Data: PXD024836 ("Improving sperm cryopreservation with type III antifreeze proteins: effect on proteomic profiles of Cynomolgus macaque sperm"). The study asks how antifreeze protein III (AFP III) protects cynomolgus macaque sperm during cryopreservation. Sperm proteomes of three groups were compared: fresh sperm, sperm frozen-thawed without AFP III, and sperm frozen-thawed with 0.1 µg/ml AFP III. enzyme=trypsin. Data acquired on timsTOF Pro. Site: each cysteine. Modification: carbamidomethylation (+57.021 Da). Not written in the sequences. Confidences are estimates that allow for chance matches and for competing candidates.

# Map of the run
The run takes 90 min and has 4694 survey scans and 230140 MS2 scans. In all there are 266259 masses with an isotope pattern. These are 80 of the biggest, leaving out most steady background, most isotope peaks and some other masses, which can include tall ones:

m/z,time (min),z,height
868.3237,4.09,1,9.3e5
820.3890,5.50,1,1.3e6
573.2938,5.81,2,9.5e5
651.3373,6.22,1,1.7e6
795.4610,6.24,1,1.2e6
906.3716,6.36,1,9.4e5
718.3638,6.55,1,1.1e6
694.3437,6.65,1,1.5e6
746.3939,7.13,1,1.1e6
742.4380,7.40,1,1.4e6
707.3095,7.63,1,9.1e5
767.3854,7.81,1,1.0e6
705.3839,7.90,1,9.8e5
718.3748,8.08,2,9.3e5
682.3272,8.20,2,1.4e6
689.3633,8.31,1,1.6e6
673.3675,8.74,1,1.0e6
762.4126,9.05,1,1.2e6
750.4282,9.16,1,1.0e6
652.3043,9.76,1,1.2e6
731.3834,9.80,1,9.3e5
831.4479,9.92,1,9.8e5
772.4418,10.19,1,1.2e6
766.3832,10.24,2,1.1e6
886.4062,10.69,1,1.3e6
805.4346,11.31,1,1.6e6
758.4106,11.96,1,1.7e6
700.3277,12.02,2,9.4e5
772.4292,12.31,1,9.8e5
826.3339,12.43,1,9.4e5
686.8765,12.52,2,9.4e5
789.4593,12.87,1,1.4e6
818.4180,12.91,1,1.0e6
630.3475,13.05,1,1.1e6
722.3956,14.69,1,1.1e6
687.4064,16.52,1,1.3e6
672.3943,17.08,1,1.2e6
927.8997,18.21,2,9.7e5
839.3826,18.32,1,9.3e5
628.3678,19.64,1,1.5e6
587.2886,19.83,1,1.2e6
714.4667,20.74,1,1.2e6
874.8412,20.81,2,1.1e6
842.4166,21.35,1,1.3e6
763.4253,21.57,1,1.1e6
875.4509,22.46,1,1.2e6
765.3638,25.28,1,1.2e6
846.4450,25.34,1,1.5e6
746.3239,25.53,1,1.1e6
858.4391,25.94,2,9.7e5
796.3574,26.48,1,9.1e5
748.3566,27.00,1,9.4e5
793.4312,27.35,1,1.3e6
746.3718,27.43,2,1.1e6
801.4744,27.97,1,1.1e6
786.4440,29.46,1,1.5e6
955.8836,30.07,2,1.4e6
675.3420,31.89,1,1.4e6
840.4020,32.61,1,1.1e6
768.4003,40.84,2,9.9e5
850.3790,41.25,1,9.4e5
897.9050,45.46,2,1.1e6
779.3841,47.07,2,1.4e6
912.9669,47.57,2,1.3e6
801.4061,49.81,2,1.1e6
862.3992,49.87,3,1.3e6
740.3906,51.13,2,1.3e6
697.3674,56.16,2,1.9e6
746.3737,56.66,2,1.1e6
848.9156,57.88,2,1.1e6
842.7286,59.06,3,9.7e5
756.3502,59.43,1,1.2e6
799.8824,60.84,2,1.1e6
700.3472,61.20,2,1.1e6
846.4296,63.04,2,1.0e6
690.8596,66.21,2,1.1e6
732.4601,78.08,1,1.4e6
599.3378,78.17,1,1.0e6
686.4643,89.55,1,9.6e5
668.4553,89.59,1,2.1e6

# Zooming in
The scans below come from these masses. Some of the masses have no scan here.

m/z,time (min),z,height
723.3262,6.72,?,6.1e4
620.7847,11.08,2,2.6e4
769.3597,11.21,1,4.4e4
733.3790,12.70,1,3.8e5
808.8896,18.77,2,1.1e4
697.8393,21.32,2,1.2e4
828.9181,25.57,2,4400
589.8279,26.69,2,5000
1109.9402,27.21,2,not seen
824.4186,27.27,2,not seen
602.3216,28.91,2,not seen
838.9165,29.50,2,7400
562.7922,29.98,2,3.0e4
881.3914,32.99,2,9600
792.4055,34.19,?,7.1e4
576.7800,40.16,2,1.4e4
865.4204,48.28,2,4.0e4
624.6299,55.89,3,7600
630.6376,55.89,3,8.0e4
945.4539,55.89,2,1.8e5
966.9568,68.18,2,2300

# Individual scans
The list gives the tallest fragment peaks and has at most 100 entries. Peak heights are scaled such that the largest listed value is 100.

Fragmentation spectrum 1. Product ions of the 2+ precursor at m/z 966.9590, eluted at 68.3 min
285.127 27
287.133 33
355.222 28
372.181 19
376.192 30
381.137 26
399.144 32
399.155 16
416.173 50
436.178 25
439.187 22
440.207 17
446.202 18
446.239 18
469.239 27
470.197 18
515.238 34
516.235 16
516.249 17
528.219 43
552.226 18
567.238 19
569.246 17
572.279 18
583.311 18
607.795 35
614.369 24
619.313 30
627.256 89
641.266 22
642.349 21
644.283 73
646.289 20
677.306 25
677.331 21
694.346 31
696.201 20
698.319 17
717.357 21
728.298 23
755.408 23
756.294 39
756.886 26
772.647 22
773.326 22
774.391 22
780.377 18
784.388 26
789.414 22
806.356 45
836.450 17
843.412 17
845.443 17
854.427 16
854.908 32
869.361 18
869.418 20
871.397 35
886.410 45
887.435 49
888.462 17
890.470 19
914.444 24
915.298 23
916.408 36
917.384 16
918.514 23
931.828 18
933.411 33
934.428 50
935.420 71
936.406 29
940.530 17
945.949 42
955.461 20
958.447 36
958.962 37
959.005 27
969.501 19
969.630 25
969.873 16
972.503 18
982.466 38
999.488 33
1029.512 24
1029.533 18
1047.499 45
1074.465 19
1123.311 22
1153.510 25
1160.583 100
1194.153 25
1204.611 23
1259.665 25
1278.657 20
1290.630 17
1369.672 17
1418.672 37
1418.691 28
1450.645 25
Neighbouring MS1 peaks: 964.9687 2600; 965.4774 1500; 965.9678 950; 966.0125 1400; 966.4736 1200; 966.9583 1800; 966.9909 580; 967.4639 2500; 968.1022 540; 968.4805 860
Call: DK(carb)EVEELLQEIQCEK [70%]; else (carb)-DKEVEELLQEIQCEK [15%]
Explained peaks (first sequence):
1160.583: y9
627.256: b5-NH3
644.283: b5
934.428: y7
416.173: b3
806.356: y6
886.410: b7
1047.499: y8
756.294: b6-NH3
982.466: b8-NH3
958.447: parent-NH3²⁺
916.408: y7-H2O
515.238: b4
999.488: b8
287.133: b2
1418.691: y11
436.178: y3
1029.512: y8-H2O
773.326: b6
677.331: y5
572.279: y9-NH3²⁺
1369.672: b11
399.155: b3-NH3
917.384: y7-NH3

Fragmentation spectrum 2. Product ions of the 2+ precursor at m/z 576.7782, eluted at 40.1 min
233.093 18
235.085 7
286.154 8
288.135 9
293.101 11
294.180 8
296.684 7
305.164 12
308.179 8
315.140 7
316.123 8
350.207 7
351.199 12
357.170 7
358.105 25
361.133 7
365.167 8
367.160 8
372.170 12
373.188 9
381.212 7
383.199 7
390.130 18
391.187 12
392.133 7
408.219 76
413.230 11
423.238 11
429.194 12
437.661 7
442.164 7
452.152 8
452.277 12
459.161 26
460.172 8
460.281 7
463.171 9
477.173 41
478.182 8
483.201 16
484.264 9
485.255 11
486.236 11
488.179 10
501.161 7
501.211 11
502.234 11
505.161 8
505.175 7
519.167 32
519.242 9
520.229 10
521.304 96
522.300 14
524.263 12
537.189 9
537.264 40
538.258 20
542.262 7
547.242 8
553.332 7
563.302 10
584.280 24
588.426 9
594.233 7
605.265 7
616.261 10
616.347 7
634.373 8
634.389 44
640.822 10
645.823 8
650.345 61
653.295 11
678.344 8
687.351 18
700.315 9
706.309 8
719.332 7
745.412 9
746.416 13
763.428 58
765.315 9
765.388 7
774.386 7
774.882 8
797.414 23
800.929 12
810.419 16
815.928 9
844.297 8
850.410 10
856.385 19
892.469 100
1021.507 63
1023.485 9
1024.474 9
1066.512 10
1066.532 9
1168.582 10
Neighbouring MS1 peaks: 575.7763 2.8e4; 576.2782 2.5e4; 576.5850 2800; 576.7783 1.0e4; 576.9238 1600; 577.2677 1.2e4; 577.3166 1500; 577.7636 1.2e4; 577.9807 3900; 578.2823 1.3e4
Call: MEEEILGFGK [99%]
Explained peaks:
892.469: y8
521.304: y5
408.219: y4
1021.507: y9
763.428: y7
634.389: y6
519.167: b4
233.093: a2
390.130: b3
372.170: int EEI
351.199: y3
485.255: int EEIL
501.211: int EEEI
745.412: y7-H2O
501.161: b4-H2O

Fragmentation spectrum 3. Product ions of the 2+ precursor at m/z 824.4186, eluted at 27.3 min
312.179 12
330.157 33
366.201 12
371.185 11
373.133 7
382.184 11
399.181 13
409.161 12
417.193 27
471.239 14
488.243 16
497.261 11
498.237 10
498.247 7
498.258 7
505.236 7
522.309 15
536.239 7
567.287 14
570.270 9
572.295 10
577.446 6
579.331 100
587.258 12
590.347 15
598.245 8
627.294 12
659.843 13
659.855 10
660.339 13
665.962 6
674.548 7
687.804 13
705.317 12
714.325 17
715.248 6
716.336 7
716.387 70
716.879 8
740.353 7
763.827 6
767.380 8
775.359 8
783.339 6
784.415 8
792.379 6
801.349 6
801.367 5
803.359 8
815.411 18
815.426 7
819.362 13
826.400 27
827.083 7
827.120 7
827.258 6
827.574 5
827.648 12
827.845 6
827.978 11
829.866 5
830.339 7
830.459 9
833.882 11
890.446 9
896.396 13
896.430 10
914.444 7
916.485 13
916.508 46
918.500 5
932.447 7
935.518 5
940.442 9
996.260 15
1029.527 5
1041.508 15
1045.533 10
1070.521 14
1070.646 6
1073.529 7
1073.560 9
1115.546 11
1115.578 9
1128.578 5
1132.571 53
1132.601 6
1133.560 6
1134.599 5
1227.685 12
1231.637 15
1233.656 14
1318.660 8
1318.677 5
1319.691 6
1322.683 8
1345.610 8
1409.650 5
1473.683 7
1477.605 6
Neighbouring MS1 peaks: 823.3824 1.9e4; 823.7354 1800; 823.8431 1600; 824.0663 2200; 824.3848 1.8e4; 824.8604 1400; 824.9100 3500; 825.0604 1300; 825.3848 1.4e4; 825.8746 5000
Call: SELSVSESIHGPLHR [99%]
Explained peaks:
579.331: y5
716.387: y6
1132.571: y10
916.508: y8
330.157: b3
417.193: b4
815.411: parent-H2O²⁺
714.325: b7-H2O
522.309: y4
1231.637: y11
399.181: b4-H2O
819.362: b8
660.339: y12²⁺ iso1
659.843: y12²⁺
312.179: y2
1115.546: y10-NH3
1045.533: y9
1318.660: b13-H2O
932.447: b9
498.258: b5-H2O
914.444: b9-H2O
801.349: b8-H2O
1319.691: y12 iso1
1318.677: y12

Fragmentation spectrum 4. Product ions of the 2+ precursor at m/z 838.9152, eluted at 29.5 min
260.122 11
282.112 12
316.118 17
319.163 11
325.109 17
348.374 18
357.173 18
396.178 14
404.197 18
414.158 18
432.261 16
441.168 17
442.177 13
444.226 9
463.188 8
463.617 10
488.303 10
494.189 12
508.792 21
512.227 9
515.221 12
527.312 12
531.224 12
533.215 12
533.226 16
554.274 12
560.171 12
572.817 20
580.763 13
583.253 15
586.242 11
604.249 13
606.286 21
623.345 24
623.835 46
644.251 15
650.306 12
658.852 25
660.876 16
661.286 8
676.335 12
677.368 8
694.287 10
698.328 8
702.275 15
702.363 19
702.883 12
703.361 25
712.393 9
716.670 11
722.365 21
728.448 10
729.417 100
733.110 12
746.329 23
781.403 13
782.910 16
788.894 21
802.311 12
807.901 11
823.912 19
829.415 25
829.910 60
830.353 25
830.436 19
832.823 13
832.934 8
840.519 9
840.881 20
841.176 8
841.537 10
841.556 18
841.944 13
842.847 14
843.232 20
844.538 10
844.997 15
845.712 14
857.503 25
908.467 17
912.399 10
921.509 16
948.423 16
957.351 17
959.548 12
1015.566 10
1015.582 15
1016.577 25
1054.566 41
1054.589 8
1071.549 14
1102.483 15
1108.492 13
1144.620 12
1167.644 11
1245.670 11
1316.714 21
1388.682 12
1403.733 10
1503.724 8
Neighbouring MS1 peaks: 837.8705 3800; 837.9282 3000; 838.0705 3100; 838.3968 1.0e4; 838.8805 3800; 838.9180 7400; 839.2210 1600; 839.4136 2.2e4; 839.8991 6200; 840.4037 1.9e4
Call: DSASATEGTKPSLLSGR [99%]
Explained peaks:
729.417: y7
829.910: parent-H2O²⁺
658.852: y13²⁺
857.503: y8
623.345: y12²⁺
1316.714: y13
572.817: y11²⁺
702.363: y14²⁺
414.158: b5-H2O
432.261: y4
948.423: b10
533.226: b6
644.251: b7-H2O
1015.582: y10
781.403: y16²⁺
1144.620: y11
802.311: b9-H2O
1245.670: y12
260.122: int SAT
1403.733: y14
712.393: y7-NH3

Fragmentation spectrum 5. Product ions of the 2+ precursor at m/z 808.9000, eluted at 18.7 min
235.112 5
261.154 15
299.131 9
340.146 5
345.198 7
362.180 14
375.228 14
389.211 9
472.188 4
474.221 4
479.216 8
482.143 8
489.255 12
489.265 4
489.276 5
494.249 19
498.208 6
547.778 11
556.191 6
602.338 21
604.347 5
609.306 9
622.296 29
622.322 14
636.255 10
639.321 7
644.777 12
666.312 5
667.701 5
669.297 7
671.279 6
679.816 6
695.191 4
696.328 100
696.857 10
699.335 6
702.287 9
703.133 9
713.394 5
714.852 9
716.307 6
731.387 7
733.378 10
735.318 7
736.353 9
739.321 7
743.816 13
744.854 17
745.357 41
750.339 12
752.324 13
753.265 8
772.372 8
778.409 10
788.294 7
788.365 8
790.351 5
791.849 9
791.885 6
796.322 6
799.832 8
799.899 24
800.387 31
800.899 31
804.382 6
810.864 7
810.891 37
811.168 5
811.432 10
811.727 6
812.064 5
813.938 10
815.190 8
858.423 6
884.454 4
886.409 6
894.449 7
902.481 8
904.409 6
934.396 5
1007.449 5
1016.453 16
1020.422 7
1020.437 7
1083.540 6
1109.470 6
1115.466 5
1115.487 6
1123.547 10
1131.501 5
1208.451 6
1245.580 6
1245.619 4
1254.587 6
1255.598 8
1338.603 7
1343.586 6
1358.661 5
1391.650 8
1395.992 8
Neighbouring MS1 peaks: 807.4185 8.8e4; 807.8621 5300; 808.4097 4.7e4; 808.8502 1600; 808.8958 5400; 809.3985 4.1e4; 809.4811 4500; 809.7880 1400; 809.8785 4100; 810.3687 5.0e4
Call: KPHMQTYEIDLNK [99%]
Explained peaks:
696.328: y11²⁺
800.387: parent-NH3²⁺
799.899: parent-H2O²⁺
602.338: y5
494.249: b4
744.854: y12²⁺
261.154: y2
362.180: b6²⁺
1123.547: y9
1391.650: y11
1255.598: y10 iso1
894.449: y7
345.198: b3-H2O
731.387: y6
1254.587: y10
886.409: b7
858.423: a7
498.208: int HMQT
489.265: y4

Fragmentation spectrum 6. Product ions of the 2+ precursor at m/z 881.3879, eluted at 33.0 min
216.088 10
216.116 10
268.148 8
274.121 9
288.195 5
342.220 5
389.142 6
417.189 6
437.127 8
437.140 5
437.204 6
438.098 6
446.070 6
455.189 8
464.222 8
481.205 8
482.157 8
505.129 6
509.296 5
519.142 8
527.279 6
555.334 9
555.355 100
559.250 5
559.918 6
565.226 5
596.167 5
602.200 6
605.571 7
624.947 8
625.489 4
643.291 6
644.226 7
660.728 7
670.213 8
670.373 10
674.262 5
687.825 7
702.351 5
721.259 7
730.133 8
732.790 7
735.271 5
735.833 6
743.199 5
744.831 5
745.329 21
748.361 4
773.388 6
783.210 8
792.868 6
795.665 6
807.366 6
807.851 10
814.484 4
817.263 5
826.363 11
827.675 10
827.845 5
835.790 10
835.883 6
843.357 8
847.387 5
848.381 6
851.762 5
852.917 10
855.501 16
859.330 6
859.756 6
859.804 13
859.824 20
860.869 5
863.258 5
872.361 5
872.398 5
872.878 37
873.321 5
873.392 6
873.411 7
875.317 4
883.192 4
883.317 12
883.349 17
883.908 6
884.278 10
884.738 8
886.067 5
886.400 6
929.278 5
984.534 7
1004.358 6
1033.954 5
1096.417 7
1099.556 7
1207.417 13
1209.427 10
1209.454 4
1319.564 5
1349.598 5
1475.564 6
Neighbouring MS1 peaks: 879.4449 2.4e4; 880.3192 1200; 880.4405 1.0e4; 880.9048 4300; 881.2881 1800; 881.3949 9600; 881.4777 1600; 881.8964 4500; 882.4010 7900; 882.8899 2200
Call: SWDNCDEGKDPAVIR [90%]
Explained peaks:
555.355: y5
872.878: parent-NH3²⁺
855.501: y8
1207.417: b10
670.373: y6
519.142: int NCDE
644.226: b11-NH3²⁺
984.534: y9
1099.556: y10
735.833: y13-H2O²⁺
505.129: int DNCD
389.142: b3
744.831: y13²⁺
288.195: y2

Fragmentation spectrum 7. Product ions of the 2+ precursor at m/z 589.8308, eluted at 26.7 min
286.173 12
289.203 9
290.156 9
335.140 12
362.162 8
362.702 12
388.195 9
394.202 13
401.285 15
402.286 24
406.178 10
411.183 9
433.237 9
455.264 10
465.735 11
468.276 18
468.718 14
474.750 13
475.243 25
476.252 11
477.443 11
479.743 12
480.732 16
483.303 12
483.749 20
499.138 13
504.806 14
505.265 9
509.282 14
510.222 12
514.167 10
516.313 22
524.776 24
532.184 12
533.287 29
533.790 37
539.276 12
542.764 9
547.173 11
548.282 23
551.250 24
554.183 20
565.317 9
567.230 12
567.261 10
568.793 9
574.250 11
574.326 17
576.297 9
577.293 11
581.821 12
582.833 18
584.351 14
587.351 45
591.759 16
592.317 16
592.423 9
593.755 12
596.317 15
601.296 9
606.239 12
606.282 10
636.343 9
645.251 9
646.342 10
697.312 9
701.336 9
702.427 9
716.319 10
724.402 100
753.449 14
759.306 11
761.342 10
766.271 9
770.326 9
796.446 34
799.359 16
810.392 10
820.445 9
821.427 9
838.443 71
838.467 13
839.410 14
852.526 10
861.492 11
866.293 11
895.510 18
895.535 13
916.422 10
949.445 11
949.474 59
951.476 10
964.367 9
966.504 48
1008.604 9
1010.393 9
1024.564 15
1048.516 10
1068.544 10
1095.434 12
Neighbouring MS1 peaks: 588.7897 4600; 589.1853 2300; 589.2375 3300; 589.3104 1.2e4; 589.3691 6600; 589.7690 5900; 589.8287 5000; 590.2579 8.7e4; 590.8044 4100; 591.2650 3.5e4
Call: LVQNHADLLR [99%]
Explained peaks:
724.402: y6
838.443: y7
949.474: y8-NH3
966.504: y8
587.351: y5
533.790: y9²⁺ iso1
533.287: y9²⁺
475.243: y8-NH3²⁺
524.776: y9-NH3²⁺
516.313: y4
483.749: y8²⁺
592.317: b5
401.285: y3
474.750: y8-H2O²⁺
362.702: y6²⁺
455.264: b4
761.342: b7-NH3
646.342: b6-NH3
821.427: y7-NH3
820.445: y7-H2O

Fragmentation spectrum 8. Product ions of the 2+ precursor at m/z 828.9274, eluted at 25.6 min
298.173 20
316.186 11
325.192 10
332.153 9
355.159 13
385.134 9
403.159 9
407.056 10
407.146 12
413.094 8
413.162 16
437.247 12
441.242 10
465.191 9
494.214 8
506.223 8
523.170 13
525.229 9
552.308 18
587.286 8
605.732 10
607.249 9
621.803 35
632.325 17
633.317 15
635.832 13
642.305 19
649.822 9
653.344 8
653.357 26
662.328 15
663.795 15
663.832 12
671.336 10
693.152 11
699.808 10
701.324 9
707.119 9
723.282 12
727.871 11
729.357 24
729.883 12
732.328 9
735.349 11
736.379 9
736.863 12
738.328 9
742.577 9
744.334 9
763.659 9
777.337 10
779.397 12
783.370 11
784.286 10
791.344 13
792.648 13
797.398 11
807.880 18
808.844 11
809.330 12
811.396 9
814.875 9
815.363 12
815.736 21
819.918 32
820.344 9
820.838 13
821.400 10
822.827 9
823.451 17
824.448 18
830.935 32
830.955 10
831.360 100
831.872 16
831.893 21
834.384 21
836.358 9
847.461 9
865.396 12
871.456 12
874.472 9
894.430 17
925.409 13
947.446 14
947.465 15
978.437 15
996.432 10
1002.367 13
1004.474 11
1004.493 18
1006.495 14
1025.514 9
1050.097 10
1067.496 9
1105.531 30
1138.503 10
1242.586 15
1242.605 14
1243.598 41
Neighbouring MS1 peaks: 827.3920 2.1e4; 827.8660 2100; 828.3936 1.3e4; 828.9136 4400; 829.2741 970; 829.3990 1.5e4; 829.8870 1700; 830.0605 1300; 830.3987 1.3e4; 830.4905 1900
Call: TTLVHTGISDITENR [99%]
Explained peaks:
621.803: y11²⁺
819.918: parent-H2O²⁺
1105.531: y10
653.357: b6
729.357: y6-H2O
834.384: y7
298.173: b3-H2O
1004.493: y9
552.308: b5
824.448: b8 iso1
823.451: b8
632.325: y5
947.465: y8
662.328: y12-H2O²⁺
1242.605: y11
316.186: b3
727.871: y13²⁺
671.336: y12²⁺
1025.514: b10

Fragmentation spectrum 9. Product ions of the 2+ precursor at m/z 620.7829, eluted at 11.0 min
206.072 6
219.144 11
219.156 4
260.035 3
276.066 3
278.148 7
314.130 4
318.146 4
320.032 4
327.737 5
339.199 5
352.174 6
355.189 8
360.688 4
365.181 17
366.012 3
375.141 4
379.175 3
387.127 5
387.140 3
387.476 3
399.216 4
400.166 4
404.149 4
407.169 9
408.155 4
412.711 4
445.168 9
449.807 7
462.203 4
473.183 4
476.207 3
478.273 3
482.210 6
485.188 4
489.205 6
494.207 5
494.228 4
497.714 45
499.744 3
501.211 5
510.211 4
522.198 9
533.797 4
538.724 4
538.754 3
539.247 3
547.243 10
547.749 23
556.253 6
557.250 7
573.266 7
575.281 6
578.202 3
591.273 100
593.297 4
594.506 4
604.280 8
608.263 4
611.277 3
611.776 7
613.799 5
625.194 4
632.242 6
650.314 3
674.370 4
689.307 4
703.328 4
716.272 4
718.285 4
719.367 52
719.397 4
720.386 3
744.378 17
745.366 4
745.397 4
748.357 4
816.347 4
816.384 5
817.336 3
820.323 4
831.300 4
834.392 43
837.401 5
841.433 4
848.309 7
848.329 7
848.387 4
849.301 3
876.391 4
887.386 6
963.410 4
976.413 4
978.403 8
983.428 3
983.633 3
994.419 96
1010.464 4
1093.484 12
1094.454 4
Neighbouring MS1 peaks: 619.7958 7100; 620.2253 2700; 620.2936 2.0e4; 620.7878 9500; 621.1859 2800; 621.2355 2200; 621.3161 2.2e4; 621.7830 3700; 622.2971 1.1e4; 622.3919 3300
Call: FVCDKPESMK [99%]
Explained peaks:
591.273: y5
994.419: y8
719.367: y6
497.714: y8²⁺
834.392: y7
365.181: y3
1093.484: y9
219.144: a2
547.243: y9²⁺
522.198: b4
407.169: b3
445.168: int PESM
611.776: parent-H2O²⁺
573.266: y5-H2O
278.148: y2
482.210: b8²⁺
489.205: y8-NH3²⁺
816.384: y7-H2O
494.228: y4
314.130: int PES
538.724: b9-H2O²⁺
963.410: b8
1094.454: b9
848.387: a7
976.413: y8-H2O
876.391: b7
476.207: y4-H2O
379.175: a3

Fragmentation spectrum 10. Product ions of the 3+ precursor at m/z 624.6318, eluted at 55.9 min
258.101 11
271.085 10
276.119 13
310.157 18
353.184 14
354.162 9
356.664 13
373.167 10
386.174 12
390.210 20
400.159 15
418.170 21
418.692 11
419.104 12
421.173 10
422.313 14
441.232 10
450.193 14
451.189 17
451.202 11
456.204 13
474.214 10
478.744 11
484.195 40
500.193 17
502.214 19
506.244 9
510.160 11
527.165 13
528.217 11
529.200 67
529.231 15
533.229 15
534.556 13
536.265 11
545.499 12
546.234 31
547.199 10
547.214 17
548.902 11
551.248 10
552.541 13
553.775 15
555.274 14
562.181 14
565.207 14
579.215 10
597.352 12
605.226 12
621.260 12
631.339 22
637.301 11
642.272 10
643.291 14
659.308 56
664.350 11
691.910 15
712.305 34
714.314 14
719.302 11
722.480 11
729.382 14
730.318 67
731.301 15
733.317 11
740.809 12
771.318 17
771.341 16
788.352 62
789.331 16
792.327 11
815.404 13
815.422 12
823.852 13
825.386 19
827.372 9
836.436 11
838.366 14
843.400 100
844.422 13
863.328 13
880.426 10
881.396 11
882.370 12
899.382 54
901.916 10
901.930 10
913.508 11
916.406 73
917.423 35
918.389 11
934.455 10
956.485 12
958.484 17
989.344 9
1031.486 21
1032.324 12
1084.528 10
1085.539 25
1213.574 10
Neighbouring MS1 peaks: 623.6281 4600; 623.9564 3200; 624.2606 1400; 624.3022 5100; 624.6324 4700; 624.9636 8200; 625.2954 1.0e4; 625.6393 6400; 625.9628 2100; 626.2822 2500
Call: DKEVEELLQEIQCE(-h2o)K [90%]
Explained peaks:
843.400: b7
916.406: y7
730.318: b6
529.200: y4-NH3
788.352: y6
659.308: y5
899.382: y7-NH3
712.305: b6-H2O
546.234: y4
418.170: y3
825.386: b7-H2O
771.318: y6-NH3
400.159: y3-H2O
450.193: y7-NH3²⁺
815.404: a7
956.485: b8
478.744: b8²⁺
528.217: y4-H2O
373.167: b3
1213.574: b10
1084.528: b9
506.244: y8-H2O²⁺

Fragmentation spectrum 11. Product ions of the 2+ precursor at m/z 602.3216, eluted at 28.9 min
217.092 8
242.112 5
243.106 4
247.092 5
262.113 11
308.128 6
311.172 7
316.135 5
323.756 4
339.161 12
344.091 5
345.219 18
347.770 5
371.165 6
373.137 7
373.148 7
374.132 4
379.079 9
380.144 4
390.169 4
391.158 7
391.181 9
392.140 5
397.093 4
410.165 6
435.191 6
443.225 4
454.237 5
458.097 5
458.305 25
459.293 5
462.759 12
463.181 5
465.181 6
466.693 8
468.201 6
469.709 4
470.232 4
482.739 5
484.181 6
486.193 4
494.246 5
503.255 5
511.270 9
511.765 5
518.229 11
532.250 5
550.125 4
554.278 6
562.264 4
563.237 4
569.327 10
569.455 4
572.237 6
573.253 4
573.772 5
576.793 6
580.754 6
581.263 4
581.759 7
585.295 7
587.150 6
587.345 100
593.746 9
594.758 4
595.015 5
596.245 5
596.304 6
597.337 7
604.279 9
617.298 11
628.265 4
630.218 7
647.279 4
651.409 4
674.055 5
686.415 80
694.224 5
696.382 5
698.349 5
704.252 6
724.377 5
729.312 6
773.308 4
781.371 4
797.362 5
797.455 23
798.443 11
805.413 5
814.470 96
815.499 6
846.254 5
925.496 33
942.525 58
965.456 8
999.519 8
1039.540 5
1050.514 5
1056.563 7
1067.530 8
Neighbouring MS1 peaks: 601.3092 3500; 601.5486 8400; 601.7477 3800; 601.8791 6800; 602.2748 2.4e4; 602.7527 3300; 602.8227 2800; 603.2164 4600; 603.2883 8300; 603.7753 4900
Call: FNQQVEILGR [99%]
Explained peaks:
587.345: y5
814.470: y7
686.415: y6
942.525: y8
925.496: y8-NH3
458.305: y4
797.455: y7-NH3
345.219: y3
462.759: y8-H2O²⁺
262.113: b2
518.229: b4
617.298: b5
569.327: y5-H2O
1056.563: y9
373.148: b3-NH3
729.312: b6-NH3
371.165: int NQQ
1039.540: y9-NH3
243.106: int NQ
470.232: int NQQV
390.169: b3

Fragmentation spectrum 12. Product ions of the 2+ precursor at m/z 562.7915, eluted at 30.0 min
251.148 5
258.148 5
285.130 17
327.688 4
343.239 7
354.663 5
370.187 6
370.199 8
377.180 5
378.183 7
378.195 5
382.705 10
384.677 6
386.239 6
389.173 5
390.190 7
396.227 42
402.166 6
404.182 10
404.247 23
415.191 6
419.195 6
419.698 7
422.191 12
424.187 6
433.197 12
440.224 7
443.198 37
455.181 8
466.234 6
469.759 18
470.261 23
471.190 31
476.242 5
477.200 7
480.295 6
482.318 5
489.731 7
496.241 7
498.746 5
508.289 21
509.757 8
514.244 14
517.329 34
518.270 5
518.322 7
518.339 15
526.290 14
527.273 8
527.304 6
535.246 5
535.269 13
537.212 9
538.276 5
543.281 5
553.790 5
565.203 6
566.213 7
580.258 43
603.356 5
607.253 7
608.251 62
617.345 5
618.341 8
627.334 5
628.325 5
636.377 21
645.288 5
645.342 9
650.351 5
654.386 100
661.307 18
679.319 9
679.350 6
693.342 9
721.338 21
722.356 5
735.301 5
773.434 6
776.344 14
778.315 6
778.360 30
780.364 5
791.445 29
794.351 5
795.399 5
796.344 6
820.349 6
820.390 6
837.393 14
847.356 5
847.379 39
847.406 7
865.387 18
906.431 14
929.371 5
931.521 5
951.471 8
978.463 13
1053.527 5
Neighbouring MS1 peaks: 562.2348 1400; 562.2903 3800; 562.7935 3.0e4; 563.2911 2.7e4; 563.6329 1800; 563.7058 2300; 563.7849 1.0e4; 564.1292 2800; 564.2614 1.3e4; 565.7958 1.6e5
Call: ADFHHIGSIK [99%]
Explained peaks:
654.386: y6
608.251: b5
580.258: a5
396.227: y7²⁺
847.379: b8-H2O
443.198: a4
517.329: y5
471.190: b4
778.360: b7
791.445: y7
404.247: y4
636.377: y6-H2O
721.338: b6
469.759: y8²⁺
865.387: b8
285.130: int FH
837.393: a8
535.269: int FHHI
978.463: b9
422.191: int FHH
433.197: b8²⁺
693.342: a6
537.212: int DFHH
527.273: y9²⁺
489.731: b9²⁺
424.187: b8-H2O²⁺
386.239: y4-H2O
773.434: y7-H2O
553.790: parent-H2O²⁺
251.148: int HI
1053.527: y9
518.270: y9-H2O²⁺

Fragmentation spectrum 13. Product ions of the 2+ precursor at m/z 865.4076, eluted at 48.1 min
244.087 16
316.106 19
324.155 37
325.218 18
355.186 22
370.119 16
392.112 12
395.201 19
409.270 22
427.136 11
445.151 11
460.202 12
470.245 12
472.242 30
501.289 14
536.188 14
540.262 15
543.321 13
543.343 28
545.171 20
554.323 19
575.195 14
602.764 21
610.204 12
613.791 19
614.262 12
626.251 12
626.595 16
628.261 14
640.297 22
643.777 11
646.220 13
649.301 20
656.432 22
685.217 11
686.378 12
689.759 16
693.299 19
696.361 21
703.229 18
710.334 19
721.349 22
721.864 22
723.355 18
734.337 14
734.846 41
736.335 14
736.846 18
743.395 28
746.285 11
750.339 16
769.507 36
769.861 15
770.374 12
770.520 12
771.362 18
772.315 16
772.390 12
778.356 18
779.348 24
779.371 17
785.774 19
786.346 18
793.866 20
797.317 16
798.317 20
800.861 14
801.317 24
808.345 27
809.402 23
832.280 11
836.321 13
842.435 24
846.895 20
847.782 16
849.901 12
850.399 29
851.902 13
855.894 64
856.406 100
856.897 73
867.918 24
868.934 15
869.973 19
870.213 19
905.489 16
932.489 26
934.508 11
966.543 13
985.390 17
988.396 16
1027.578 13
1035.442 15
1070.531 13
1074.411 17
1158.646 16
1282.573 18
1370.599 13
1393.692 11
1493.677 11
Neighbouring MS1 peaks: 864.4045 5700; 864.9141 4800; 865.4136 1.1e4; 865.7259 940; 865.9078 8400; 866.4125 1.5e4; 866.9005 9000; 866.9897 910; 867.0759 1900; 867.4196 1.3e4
Call: GEEEEEEELITVVPK [99%]
Explained peaks:
856.406: parent-H2O²⁺
856.897: parent-NH3²⁺
769.507: y7
543.343: y5
656.432: y6
316.106: b3
325.218: y3-H2O
703.229: b6
1074.411: b9
1027.578: y9
772.390: y13²⁺
685.217: b6-H2O
832.280: b7
427.136: b4-H2O
445.151: b4

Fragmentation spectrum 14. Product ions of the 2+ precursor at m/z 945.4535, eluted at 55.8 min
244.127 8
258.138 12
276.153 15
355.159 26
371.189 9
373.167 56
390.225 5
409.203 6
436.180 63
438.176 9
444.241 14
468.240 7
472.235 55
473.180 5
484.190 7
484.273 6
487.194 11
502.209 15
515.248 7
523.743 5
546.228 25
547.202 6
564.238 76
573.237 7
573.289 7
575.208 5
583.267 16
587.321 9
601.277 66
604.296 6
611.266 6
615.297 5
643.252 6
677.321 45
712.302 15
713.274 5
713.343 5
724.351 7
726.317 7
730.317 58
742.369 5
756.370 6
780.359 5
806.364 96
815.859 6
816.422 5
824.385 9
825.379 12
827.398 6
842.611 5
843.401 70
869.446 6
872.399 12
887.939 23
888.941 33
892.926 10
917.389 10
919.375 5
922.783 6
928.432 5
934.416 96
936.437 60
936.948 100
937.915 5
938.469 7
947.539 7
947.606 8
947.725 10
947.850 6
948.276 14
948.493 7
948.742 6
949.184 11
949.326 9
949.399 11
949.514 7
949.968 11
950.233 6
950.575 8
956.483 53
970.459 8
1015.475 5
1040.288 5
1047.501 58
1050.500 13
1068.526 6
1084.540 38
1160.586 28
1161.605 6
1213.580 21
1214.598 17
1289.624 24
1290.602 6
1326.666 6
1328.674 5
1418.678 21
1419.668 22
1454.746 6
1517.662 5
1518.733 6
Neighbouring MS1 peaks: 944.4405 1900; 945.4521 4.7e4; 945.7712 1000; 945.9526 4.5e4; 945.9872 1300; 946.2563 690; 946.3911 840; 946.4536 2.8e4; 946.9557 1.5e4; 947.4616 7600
Compared with scan 10, this peptide measures about 18.02 Da heavier. Recurring here: scan 10's b3, b6, b7, b8, b9 and b10. Moved by the same mass: scan 10's y3 to 436.180, y5 to 677.321, y6 to 806.364, y7 to 934.416.
Call: DKEVEELLQEIQCEK [99%]
Explained peaks:
934.416: y7
806.364: y6
564.238: y4
843.401: b7
601.277: b5
436.180: y3
1047.501: y8
730.317: b6
373.167: b3
472.235: b4
956.483: b8
677.321: y5
1084.540: b9
1160.586: y9
355.159: b3-H2O
546.228: y4-H2O
1289.624: y10
887.939: y14²⁺
1418.678: y11
1213.580: b10
583.267: b5-H2O
712.302: b6-H2O
276.153: y2
444.241: a4
872.399: b14²⁺
917.389: y7-NH3
371.189: int LQE
244.127: b2
938.469: b8-H2O
515.248: y8-H2O²⁺
484.273: int ELLQ
1326.666: b11

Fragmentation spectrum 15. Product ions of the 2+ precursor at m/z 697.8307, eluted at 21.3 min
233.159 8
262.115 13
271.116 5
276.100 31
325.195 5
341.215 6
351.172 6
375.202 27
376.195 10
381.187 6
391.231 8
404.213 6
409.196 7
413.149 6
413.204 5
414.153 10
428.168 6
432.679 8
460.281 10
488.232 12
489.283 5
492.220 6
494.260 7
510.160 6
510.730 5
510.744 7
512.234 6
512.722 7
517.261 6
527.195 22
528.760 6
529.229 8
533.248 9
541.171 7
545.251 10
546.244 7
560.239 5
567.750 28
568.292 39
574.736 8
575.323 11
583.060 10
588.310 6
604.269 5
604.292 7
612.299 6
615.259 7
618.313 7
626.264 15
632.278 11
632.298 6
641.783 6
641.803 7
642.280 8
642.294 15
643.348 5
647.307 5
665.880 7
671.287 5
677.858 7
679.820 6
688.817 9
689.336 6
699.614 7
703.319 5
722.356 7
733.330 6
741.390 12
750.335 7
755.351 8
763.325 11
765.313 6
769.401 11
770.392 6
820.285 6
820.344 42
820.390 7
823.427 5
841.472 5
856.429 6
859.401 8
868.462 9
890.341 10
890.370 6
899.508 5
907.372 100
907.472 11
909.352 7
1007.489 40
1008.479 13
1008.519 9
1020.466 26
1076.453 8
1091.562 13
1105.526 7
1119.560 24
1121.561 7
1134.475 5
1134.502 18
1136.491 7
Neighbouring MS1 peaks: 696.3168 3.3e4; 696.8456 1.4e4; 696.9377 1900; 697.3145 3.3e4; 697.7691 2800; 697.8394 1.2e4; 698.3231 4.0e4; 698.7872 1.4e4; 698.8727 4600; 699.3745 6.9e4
Call: LFNISGHVNHPC [99%]
Explained peaks:
907.372: y8
820.344: y7
276.100: y2
567.750: y10²⁺
375.202: b3
1020.466: y9
1119.560: b10
527.195: y4
1134.502: y10
626.264: y5
1091.562: a10
488.232: int HVNH
575.323: b5
769.401: b7
763.325: y6
376.195: b7-H2O²⁺
868.462: b8
688.817: parent-H2O²⁺
233.159: a2
510.744: y9²⁺
632.298: y11-H2O²⁺
351.172: int HVN
890.370: y8-NH3
381.187: int SGHV

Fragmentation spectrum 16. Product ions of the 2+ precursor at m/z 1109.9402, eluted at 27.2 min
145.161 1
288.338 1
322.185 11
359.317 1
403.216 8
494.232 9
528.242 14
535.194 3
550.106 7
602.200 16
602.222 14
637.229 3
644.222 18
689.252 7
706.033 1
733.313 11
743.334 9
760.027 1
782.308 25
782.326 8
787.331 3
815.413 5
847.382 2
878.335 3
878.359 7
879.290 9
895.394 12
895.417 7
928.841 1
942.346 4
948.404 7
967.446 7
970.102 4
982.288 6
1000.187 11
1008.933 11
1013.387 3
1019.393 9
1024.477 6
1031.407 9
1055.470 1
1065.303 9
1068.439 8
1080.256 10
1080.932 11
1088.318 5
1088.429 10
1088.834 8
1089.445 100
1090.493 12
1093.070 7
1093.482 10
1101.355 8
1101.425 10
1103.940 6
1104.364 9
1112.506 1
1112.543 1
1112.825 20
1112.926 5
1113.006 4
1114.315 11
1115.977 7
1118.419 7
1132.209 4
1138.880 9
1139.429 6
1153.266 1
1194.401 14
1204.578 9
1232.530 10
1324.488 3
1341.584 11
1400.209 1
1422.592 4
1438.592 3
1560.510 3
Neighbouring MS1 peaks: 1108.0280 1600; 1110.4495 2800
Call: GCTEK(carb)CVCTGGAIQCGDFR [25%]; else (carb)-GCTEKCVCTGGAIQCGDFR [15%]
Explained peaks (first sequence):
602.222: b5-NH3
322.185: y2
1341.584: y12
1101.425: parent-NH3²⁺
494.232: y4
782.326: y6
878.359: b7
895.417: y7
1139.429: b9
1324.488: b12
637.229: y5-NH3

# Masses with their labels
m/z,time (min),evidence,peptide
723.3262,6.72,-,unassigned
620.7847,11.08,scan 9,FVCDKPESMK
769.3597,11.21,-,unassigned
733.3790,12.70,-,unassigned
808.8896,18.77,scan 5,KPHMQTYEIDLNK
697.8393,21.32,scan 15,LFNISGHVNHPC
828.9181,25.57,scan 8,TTLVHTGISDITENR
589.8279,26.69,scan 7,LVQNHADLLR
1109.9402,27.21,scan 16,GCTEK(carb)CVCTGGAIQCGDFR (only a guess)
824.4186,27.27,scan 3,SELSVSESIHGPLHR
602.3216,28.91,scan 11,FNQQVEILGR
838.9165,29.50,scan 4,DSASATEGTKPSLLSGR
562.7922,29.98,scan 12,ADFHHIGSIK
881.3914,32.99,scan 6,SWDNCDEGKDPAVIR
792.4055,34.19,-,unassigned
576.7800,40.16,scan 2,MEEEILGFGK
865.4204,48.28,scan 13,GEEEEEEELITVVPK
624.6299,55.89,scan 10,DKEVEELLQEIQCE(-h2o)K
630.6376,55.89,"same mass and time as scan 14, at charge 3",DKEVEELLQEIQCEK
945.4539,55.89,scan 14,DKEVEELLQEIQCEK
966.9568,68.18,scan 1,DK(carb)EVEELLQEIQCEK (site uncertain)